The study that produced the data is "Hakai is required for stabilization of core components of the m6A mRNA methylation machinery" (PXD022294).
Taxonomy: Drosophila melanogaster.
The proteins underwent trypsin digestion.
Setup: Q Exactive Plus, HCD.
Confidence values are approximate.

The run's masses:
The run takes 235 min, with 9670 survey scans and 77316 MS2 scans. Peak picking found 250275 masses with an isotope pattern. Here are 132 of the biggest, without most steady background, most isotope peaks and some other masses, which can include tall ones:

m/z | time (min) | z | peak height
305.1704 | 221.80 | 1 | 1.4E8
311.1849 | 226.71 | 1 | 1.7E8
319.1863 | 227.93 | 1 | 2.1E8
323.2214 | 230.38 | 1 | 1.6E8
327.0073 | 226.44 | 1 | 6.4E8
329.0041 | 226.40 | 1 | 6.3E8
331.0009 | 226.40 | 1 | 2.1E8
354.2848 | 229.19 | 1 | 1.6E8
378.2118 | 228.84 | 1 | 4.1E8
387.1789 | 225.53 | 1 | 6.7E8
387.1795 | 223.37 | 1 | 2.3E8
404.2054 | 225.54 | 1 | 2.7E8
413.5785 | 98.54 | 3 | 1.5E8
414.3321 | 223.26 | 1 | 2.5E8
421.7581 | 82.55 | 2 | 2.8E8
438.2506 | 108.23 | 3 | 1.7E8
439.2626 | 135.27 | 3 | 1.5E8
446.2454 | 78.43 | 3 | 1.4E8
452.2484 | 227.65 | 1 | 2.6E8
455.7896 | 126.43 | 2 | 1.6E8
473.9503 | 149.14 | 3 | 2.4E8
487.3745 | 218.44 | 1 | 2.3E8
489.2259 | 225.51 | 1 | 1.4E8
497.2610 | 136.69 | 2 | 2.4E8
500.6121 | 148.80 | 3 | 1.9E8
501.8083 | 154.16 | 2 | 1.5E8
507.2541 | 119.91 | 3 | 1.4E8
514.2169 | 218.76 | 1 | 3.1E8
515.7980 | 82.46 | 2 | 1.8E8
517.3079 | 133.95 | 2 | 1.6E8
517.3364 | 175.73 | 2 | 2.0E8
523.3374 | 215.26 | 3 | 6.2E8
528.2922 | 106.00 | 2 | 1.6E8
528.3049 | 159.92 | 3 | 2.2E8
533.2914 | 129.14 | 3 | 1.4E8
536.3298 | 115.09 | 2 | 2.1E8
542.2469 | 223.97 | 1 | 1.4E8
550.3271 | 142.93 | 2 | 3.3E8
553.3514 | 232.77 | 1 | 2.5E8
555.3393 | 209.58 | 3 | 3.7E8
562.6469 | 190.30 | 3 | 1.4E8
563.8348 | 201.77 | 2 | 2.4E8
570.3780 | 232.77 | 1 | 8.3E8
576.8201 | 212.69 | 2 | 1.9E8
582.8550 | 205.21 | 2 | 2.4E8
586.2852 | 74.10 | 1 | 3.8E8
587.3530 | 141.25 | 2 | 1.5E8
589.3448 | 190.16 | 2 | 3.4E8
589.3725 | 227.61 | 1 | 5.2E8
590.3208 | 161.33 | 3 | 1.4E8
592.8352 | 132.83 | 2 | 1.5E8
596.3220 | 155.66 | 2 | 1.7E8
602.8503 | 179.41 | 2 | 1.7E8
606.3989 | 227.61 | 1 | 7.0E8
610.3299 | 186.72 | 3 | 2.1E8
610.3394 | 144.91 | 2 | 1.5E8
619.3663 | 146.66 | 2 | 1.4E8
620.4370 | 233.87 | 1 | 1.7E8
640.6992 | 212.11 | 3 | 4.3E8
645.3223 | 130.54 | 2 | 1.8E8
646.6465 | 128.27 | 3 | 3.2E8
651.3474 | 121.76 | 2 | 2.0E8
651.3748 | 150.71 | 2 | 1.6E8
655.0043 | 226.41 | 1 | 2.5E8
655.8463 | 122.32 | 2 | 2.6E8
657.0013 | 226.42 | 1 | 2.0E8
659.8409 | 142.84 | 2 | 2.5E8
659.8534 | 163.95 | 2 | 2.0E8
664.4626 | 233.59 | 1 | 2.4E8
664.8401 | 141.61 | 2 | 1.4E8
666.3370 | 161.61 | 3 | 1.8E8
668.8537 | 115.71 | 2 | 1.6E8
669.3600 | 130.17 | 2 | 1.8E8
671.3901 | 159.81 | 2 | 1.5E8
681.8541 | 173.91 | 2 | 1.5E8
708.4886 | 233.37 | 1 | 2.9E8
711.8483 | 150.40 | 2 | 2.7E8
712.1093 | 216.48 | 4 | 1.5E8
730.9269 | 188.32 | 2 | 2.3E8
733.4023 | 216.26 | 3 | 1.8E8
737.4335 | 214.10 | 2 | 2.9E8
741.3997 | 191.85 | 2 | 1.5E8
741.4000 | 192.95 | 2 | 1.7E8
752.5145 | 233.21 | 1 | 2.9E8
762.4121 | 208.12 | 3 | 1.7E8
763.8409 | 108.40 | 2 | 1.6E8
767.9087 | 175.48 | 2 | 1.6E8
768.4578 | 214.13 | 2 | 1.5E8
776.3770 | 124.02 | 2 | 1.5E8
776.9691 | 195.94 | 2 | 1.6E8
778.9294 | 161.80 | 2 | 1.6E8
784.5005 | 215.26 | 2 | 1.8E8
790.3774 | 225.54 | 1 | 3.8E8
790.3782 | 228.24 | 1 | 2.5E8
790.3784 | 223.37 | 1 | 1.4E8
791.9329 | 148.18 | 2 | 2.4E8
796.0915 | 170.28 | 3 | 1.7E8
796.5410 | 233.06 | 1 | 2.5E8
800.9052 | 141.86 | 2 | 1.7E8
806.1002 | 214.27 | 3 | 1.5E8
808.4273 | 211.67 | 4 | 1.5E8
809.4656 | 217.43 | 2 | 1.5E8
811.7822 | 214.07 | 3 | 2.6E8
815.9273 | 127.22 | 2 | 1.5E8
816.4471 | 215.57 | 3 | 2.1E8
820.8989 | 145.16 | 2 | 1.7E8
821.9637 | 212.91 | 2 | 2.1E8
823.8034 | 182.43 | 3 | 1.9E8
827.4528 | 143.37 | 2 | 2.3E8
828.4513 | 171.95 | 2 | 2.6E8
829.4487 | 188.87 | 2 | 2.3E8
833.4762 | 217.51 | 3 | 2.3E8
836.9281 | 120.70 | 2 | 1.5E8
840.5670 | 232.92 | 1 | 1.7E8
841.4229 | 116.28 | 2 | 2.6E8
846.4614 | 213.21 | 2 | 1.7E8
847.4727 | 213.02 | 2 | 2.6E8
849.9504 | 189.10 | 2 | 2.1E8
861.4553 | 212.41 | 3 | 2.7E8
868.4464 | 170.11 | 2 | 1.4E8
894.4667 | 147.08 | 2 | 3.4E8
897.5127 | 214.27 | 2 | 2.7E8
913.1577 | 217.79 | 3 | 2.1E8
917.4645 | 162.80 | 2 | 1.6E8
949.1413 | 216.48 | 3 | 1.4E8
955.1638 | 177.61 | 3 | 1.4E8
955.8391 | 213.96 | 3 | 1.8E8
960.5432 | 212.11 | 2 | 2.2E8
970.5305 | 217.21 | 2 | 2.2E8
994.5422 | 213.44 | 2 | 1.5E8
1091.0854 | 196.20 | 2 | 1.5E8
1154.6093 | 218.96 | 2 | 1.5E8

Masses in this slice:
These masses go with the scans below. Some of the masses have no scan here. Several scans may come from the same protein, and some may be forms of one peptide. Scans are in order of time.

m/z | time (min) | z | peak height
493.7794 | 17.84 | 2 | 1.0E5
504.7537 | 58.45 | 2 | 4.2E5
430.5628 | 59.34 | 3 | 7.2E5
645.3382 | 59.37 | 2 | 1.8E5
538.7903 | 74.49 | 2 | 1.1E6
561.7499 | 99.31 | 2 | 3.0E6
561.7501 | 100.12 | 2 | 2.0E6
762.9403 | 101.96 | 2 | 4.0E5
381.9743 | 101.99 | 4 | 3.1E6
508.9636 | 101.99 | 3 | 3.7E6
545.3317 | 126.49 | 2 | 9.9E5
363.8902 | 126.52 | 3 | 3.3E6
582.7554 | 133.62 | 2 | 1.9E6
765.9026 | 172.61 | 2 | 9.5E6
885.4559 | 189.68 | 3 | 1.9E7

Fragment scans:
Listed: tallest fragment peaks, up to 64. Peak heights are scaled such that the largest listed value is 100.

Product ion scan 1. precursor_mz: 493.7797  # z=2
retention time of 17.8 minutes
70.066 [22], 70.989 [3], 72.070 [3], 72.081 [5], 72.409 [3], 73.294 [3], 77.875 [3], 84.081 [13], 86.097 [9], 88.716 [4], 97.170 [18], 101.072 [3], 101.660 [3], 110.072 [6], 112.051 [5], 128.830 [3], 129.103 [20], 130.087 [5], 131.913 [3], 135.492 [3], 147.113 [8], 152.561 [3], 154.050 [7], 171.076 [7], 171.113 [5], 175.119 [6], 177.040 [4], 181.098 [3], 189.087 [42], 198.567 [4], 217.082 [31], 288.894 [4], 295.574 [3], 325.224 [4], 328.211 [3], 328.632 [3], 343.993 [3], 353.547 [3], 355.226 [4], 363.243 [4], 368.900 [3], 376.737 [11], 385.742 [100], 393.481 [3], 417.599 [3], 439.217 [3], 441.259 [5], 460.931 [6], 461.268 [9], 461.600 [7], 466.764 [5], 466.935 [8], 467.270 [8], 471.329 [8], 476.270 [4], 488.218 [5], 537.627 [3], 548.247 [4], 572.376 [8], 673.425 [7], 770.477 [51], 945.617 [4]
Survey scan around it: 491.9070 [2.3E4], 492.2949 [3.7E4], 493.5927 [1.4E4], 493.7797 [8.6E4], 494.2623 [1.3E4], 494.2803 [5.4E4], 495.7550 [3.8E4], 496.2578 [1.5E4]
Peak annotations: immonium P (70.066), immonium V (72.081), immonium K-17 (84.081), y1-18 (129.103), y1-17 (130.087), y1 (147.113), a2 (189.087), b2 (217.082), internal PVK (325.224), y6-18^2 (328.211), y7-18^2 (376.737), y7^2 (385.742), y8-18^2 (441.259), y4 (471.329), y5 (572.376), y6 (673.425), y7 (770.477)
First choice: SEPTTPVKK [99%]

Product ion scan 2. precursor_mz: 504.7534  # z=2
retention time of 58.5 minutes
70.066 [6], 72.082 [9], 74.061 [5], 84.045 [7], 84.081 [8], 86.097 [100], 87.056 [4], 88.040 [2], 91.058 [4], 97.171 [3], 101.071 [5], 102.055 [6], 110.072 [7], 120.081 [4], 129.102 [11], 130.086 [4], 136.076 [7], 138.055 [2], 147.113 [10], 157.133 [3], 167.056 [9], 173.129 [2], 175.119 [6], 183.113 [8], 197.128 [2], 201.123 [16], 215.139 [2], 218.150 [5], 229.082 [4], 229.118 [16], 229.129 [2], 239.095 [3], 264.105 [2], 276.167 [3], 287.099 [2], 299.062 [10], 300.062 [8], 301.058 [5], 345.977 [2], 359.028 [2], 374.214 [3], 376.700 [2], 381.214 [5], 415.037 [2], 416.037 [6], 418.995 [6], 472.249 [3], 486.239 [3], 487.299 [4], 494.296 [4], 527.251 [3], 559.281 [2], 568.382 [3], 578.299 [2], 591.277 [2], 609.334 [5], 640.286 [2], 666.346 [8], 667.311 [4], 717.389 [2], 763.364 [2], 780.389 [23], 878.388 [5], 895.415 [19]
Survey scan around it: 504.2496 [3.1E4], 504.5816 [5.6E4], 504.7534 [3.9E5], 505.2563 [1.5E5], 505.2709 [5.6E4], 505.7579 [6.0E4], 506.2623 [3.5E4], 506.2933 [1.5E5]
Peak annotations: immonium K-17 (84.081), immonium L/I (86.097), immonium N (87.056), immonium D (88.040), y1-18 (129.102), y1-17 (130.086), immonium Y (136.076), y1 (147.113), a2 (201.123), y2 (218.150), b2 (229.118), internal DNG (287.099), y3 (381.214), y4 (494.296), y6 (666.346), y7-17 (763.364), y7 (780.389), y8-17 (878.388), y8 (895.415)
First choice: LDNGDLYAK [99%]

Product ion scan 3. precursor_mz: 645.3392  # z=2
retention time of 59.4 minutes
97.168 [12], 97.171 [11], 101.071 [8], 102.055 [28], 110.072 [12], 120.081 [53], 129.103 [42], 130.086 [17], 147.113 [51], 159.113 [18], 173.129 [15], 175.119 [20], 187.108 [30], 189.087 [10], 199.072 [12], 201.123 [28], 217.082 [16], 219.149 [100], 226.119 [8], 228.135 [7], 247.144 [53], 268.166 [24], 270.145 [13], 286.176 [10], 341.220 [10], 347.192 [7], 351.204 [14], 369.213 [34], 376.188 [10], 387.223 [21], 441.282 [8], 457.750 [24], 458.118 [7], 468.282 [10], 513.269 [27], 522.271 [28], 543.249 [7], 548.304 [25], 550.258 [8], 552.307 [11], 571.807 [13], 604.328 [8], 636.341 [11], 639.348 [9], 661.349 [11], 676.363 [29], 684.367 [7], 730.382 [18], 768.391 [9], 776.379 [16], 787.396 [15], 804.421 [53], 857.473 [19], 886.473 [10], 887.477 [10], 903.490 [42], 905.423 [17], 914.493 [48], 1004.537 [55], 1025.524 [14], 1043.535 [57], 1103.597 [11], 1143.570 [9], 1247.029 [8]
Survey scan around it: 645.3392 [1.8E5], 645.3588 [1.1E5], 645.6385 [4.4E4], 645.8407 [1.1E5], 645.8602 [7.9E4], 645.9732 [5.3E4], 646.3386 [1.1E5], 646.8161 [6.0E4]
Peak annotations: immonium E (102.055), immonium F (120.081), y1-18 (129.103), y1-17 (130.086), y1 (147.113), a2 (219.149), b2 (247.144), b3 (376.188), y8^2 (457.750), y9-18^2 (513.269), y9^2 (522.271), y10^2 (571.807), parent-18^2 (636.341), y7 (857.473), y8 (914.493), y9-18 (1025.524), y9 (1043.535), b10 (1143.570)
First choice: FVEGPNEKIEK [85%]
Another precursor seems to contribute: VSVTVQQSQSVK (2+, m/z 645.36): b2 (187.108), b3 (286.176), b4 (387.223), y5 (548.304), y6 (676.363), y7 (804.421), y8 (903.490), y9 (1004.537)

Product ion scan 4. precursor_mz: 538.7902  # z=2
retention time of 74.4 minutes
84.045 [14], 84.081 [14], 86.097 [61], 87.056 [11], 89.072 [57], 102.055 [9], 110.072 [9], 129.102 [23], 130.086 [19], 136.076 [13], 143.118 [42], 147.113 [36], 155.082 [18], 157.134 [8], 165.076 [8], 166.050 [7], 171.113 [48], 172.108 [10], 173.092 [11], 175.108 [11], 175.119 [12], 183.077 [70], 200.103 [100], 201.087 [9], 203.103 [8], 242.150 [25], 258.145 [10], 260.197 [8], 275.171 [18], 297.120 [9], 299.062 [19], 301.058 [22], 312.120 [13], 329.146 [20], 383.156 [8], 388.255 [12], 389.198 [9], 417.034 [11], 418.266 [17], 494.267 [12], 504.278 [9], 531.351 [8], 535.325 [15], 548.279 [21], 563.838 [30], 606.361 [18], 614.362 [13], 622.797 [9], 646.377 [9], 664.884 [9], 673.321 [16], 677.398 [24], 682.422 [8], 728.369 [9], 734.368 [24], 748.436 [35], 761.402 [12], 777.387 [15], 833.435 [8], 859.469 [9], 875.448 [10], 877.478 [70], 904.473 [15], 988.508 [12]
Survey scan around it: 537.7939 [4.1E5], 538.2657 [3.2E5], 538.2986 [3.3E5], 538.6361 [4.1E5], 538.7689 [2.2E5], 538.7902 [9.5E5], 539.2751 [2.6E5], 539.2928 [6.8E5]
Peak annotations: immonium E-18 (84.045), immonium K-17 (84.081), immonium L/I (86.097), immonium E (102.055), y1-18 (129.102), y1-17 (130.086), y1 (147.113), a2 (172.108), internal EA-28 (173.092), b2-17 (183.077), b2 (200.103), internal EA (201.087), y2-17 (258.145), y2 (275.171), b3-17 (312.120), b3 (329.146), b4-17 (383.156), y3 (388.255), y9-18^2 (494.267), y4 (535.325), y5 (606.361), y6 (677.398), y7 (748.436), y8-18 (859.469), y8 (877.478), y9-17 (988.508)
First choice: AQEAAAFIQK [99%]
Another precursor seems to contribute: VAAVTESLER (2+, m/z 537.79): b2 (171.113), y1 (175.119), b3 (242.150), y4 (504.278), y6 (734.368), y7 (833.435), y8 (904.473)

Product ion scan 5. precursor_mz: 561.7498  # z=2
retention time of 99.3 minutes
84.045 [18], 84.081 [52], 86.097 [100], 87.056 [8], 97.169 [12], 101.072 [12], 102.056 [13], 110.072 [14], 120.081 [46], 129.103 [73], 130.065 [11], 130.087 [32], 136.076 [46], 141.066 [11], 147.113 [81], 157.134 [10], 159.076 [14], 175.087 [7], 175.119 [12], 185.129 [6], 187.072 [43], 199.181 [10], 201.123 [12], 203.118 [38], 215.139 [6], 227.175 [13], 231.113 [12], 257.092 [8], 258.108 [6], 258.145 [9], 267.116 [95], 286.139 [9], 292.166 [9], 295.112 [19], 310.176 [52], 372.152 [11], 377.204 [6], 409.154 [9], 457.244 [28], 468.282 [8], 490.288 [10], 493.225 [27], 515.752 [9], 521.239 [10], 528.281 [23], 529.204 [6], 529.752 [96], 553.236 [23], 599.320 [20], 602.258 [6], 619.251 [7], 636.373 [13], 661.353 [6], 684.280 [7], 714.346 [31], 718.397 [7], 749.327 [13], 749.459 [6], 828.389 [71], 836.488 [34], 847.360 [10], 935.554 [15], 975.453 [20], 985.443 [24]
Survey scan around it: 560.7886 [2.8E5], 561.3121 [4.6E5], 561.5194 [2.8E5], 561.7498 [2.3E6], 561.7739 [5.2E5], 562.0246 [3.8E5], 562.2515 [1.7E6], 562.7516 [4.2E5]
Peak annotations: immonium K-17 (84.081), immonium N (87.056), immonium F (120.081), y1-18 (129.103), y1-17 (130.087), immonium Y (136.076), y1 (147.113), internal DA-28 (159.076), internal DA (187.072), b2-64 (231.113), internal DAA (258.108), a2 (267.116), y2-18 (292.166), b2 (295.112), y2 (310.176), internal NDAA (372.152), b3 (409.154), y3 (457.244), y4 (528.281), parent-64^2 (529.752), parent-17^2 (553.236), y5 (599.320), b6-64 (602.258), y6 (714.346), b7-64 (749.327), y7 (828.389), y8 (975.453)
First choice: M(+15.99)FNDAAFYK [99%]

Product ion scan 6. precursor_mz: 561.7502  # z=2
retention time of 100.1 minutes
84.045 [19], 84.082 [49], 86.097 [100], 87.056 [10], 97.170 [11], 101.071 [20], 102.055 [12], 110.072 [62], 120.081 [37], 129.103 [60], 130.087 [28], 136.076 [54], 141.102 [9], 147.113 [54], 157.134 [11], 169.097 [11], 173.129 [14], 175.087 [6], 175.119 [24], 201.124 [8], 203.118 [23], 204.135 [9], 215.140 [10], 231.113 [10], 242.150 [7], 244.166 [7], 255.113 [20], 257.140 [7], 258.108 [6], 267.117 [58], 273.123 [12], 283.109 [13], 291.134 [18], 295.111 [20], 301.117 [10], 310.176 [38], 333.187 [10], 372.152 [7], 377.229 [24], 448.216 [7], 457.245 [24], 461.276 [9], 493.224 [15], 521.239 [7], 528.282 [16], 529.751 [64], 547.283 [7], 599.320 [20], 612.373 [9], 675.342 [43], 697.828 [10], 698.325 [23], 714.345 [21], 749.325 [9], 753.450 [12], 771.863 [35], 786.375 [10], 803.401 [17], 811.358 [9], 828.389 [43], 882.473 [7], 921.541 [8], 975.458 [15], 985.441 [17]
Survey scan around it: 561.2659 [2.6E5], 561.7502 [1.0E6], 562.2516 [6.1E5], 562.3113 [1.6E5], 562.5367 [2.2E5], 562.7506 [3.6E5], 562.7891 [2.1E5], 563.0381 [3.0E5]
The same precursor as scan 5. Recurring here: that scan's y1, y2, y3, y4, y5, y6, y7 and y8.
Peak annotations: immonium K-17 (84.082), immonium N (87.056), immonium F (120.081), y1-18 (129.103), y1-17 (130.087), immonium Y (136.076), y1 (147.113), b2-64 (231.113), internal DAA (258.108), a2 (267.117), b2 (295.111), internal NDA (301.117), y2 (310.176), internal NDAA (372.152), y3 (457.245), y4 (528.282), parent-64^2 (529.751), y5 (599.320), y6 (714.345), b7-64 (749.325), y7-17 (811.358), y7 (828.389), y8 (975.458)
First choice: M(+15.99)FNDAAFYK [99%]

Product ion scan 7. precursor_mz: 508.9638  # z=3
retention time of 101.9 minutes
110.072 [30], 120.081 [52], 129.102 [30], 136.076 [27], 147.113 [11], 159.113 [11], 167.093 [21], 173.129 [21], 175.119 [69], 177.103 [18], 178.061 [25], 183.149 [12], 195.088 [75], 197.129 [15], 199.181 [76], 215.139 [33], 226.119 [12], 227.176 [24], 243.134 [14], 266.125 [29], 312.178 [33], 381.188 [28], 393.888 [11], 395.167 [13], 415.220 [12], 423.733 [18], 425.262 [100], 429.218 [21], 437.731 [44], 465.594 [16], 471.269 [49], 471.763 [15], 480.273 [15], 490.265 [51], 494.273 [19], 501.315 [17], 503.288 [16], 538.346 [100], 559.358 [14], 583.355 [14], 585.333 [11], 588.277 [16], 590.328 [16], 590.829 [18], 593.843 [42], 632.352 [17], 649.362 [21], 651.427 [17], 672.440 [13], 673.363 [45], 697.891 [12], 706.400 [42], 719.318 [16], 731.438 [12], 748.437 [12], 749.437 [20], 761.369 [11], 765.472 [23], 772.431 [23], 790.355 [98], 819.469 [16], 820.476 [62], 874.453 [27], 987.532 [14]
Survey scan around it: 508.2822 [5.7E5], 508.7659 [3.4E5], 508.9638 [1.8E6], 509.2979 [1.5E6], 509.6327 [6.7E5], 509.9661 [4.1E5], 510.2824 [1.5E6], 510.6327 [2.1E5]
Peak annotations: immonium H (110.072), y1 (175.119), a2 (183.149), y2 (312.178), y3 (425.262), b8-17^2 (429.218), b8^2 (437.731), y12^3 (471.269), b9^2 (494.273), parent-17^3 (503.288), y4 (538.346), y10-17^2 (585.333), y10^2 (593.843), b6 (632.352), y11-17^2 (649.362), y5 (651.427), y12-17^2 (697.891), y12^2 (706.400), y6 (765.472), b8 (874.453), b9 (987.532)
First choice: LPQHGVQNLLLHR [99%]

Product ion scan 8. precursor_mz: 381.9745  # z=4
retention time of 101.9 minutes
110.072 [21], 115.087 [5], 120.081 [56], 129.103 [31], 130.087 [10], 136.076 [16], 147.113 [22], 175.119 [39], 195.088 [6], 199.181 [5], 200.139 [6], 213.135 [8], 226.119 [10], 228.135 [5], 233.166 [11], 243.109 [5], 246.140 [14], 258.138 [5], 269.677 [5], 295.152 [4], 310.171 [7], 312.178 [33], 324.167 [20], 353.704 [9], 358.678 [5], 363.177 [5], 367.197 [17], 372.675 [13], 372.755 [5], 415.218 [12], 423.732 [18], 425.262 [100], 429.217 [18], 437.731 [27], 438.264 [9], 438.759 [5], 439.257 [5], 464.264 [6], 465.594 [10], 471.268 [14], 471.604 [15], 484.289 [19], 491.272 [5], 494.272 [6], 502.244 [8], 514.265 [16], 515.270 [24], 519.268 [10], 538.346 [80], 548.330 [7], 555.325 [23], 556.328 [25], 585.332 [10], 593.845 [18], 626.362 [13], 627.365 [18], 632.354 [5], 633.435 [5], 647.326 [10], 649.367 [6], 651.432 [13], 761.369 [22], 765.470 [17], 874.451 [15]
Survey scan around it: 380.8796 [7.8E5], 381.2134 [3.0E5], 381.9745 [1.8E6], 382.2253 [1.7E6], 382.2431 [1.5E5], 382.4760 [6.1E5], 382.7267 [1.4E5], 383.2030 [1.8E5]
Same neutral mass as scan 7, in a different charge state and at about the same time. Shared peaks include that scan's y1, y2, y3, y4, y5, y6, y10^2 and y12^3.
Peak annotations: immonium H (110.072), y1 (175.119), internal HG (195.088), internal VQ-28 (200.139), y3^2 (213.135), internal PQ (226.119), internal VQ (228.135), internal QN (243.109), b5-18^2 (258.138), y4^2 (269.677), y2-17 (295.152), y2 (312.178), y12^4 (353.704), internal PQH (363.177), y3 (425.262), b8-17^2 (429.217), b8^2 (437.731), y7-17^2 (438.759), y7-17^2 13C (439.257), y12^3 (471.268), y12^3 13C (471.604), b9^2 (494.272), b5-18 (515.270), internal PQHGV (519.268), y4 (538.346), y10-17^2 (585.332), y10^2 (593.845), b6 (632.354), internal PQHGVQ (647.326), y5 (651.432), y6 (765.470), b8 (874.451)
First choice: LPQHGVQNLLLHR [99%]
Another precursor seems to contribute: LRVDAAFGYK (3+, m/z 380.55): y1 (147.113), y3 (367.197), b4 (484.289), y4 (514.265), b5 (555.325), b6 (626.362)

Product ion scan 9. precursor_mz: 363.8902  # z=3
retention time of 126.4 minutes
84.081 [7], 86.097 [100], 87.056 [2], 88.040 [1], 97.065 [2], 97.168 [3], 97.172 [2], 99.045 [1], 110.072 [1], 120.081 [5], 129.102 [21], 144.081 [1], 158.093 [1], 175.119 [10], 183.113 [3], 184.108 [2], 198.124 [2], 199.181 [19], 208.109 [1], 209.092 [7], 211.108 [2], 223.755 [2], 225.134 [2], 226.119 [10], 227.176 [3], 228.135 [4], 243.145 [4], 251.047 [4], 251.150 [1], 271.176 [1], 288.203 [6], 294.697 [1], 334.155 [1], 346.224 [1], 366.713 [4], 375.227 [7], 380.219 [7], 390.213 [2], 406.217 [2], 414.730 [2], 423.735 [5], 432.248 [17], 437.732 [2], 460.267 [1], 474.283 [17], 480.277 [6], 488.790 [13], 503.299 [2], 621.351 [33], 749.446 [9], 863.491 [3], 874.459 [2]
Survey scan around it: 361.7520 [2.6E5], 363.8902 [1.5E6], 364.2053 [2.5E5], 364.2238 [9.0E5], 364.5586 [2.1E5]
Peak annotations: immonium K-17 (84.081), immonium L/I (86.097), immonium N (87.056), immonium F (120.081), y1-17 (158.093), y1 (175.119), a2 (199.181), b2 (227.176), internal LN (228.135), internal NK (243.145), y2-17 (271.176), y2 (288.203), internal FW (334.155), y5-17^2 (366.713), y5^2 (375.227), internal NKF (390.213), y6-17^2 (423.735), y6^2 (432.248), y3 (474.283), y7-17^2 (480.277), y7^2 (488.790), internal LNKF (503.299), y4 (621.351), y5 (749.446), y6 (863.491)
First choice: LLNKFWIR [99%]

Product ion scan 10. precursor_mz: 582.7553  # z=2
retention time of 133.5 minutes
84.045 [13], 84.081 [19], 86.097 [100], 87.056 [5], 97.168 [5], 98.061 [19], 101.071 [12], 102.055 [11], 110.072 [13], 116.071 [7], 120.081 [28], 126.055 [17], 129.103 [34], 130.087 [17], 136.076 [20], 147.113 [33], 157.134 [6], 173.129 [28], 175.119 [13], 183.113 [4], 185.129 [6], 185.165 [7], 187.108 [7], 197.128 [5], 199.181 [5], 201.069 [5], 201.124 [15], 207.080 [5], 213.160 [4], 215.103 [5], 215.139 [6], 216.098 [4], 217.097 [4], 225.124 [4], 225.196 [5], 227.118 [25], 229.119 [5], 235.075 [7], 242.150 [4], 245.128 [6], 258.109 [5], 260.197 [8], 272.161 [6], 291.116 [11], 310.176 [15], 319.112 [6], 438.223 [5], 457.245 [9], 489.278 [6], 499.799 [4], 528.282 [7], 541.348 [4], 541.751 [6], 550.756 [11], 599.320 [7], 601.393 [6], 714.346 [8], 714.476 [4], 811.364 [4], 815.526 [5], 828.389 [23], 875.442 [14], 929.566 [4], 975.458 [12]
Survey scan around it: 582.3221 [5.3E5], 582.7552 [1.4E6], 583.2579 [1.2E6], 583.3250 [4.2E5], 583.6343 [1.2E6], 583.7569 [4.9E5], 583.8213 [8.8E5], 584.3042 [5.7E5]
Relative to scan 6, the neutral mass is about 42.01 Da heavier. The peaks in common include that scan's y1, y2, y3, y4, y5, y6, y7 and y8.
Peak annotations: immonium K-17 (84.081), immonium N (87.056), immonium F (120.081), y1-18 (129.103), y1-17 (130.087), immonium Y (136.076), y1 (147.113), internal DAA (258.109), y2 (310.176), b2-18 (319.112), y3 (457.245), y4 (528.282), parent-64^2 (550.756), y5 (599.320), y6 (714.346), y7-17 (811.364), y7 (828.389), y8 (975.458)
First choice: (+42.01)-M(+15.99)FNDAAFYK [90%]

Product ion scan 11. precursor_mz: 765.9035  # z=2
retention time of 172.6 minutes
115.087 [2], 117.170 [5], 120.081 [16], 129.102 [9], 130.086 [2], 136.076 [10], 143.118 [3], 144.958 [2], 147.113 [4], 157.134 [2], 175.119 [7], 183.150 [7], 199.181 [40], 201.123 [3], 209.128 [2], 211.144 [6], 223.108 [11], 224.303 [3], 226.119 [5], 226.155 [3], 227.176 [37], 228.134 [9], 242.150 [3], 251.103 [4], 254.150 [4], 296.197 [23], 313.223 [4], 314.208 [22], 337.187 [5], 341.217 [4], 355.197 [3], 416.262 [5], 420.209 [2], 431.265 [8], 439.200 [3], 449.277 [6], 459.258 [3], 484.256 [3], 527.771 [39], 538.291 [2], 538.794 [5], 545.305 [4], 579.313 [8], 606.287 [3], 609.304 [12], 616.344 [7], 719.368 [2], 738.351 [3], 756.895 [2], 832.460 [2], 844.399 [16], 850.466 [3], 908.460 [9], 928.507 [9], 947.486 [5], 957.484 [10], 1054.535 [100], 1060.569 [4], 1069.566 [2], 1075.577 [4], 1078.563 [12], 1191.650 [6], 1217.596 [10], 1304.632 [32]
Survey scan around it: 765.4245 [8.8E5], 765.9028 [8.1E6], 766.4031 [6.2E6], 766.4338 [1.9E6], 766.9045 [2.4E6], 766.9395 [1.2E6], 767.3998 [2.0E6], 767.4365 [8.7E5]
Peak annotations: immonium Y (136.076), y1 (175.119), internal PL-28 (183.150), a2 (199.181), internal LS (201.123), internal PL (211.144), internal SY-28 (223.108), b2 (227.176), internal AAV (242.150), internal SY (251.103), b3-18 (296.197), b3 (314.208), y4 (416.262), internal PLC(+125.05) (439.200), b4-18 (459.258), y9^2 (527.771), y5 (545.305), y10^2 (609.304), y6 (616.344), parent-18^2 (756.895), y7 (844.399), y8 (957.484), y9 (1054.535), y10 (1217.596), y11 (1304.632)
First choice: LLSYPLC(+125.05)AEAAVR [99%]

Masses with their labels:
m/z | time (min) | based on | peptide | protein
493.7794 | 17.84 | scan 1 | SEPTTPVKK | Ltn1
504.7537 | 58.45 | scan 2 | LDNGDLYAK | Ltn1
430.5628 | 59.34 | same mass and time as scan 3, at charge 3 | FVEGPNEKIEK | Ltn1
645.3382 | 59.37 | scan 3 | FVEGPNEKIEK | Ltn1
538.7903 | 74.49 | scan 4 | AQEAAAFIQK | Ltn1
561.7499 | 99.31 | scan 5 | M(+15.99)FNDAAFYK | Ltn1
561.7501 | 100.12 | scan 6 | M(+15.99)FNDAAFYK | Ltn1
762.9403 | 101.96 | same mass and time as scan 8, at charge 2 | LPQHGVQNLLLHR | Ltn1
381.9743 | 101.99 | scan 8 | LPQHGVQNLLLHR | Ltn1
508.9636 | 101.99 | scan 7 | LPQHGVQNLLLHR | Ltn1
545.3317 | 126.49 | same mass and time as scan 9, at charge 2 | LLNKFWIR | Ltn1
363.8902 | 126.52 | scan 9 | LLNKFWIR | Ltn1
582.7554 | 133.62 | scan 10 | (+42.01)-M(+15.99)FNDAAFYK | Ltn1
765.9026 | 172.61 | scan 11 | LLSYPLC(+125.05)AEAAVR | Ltn1
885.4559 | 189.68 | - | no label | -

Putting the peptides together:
- Scans 1, 2, 3, 4, 5, 6, 7, 8, 9, 10 and 11: 8 peptides of E3 ubiquitin-protein ligase listerin (Ltn1, Q9VW09). These scans cover residues 496-512, 555-584, 624-632 and 689-714 of its 1747 residues.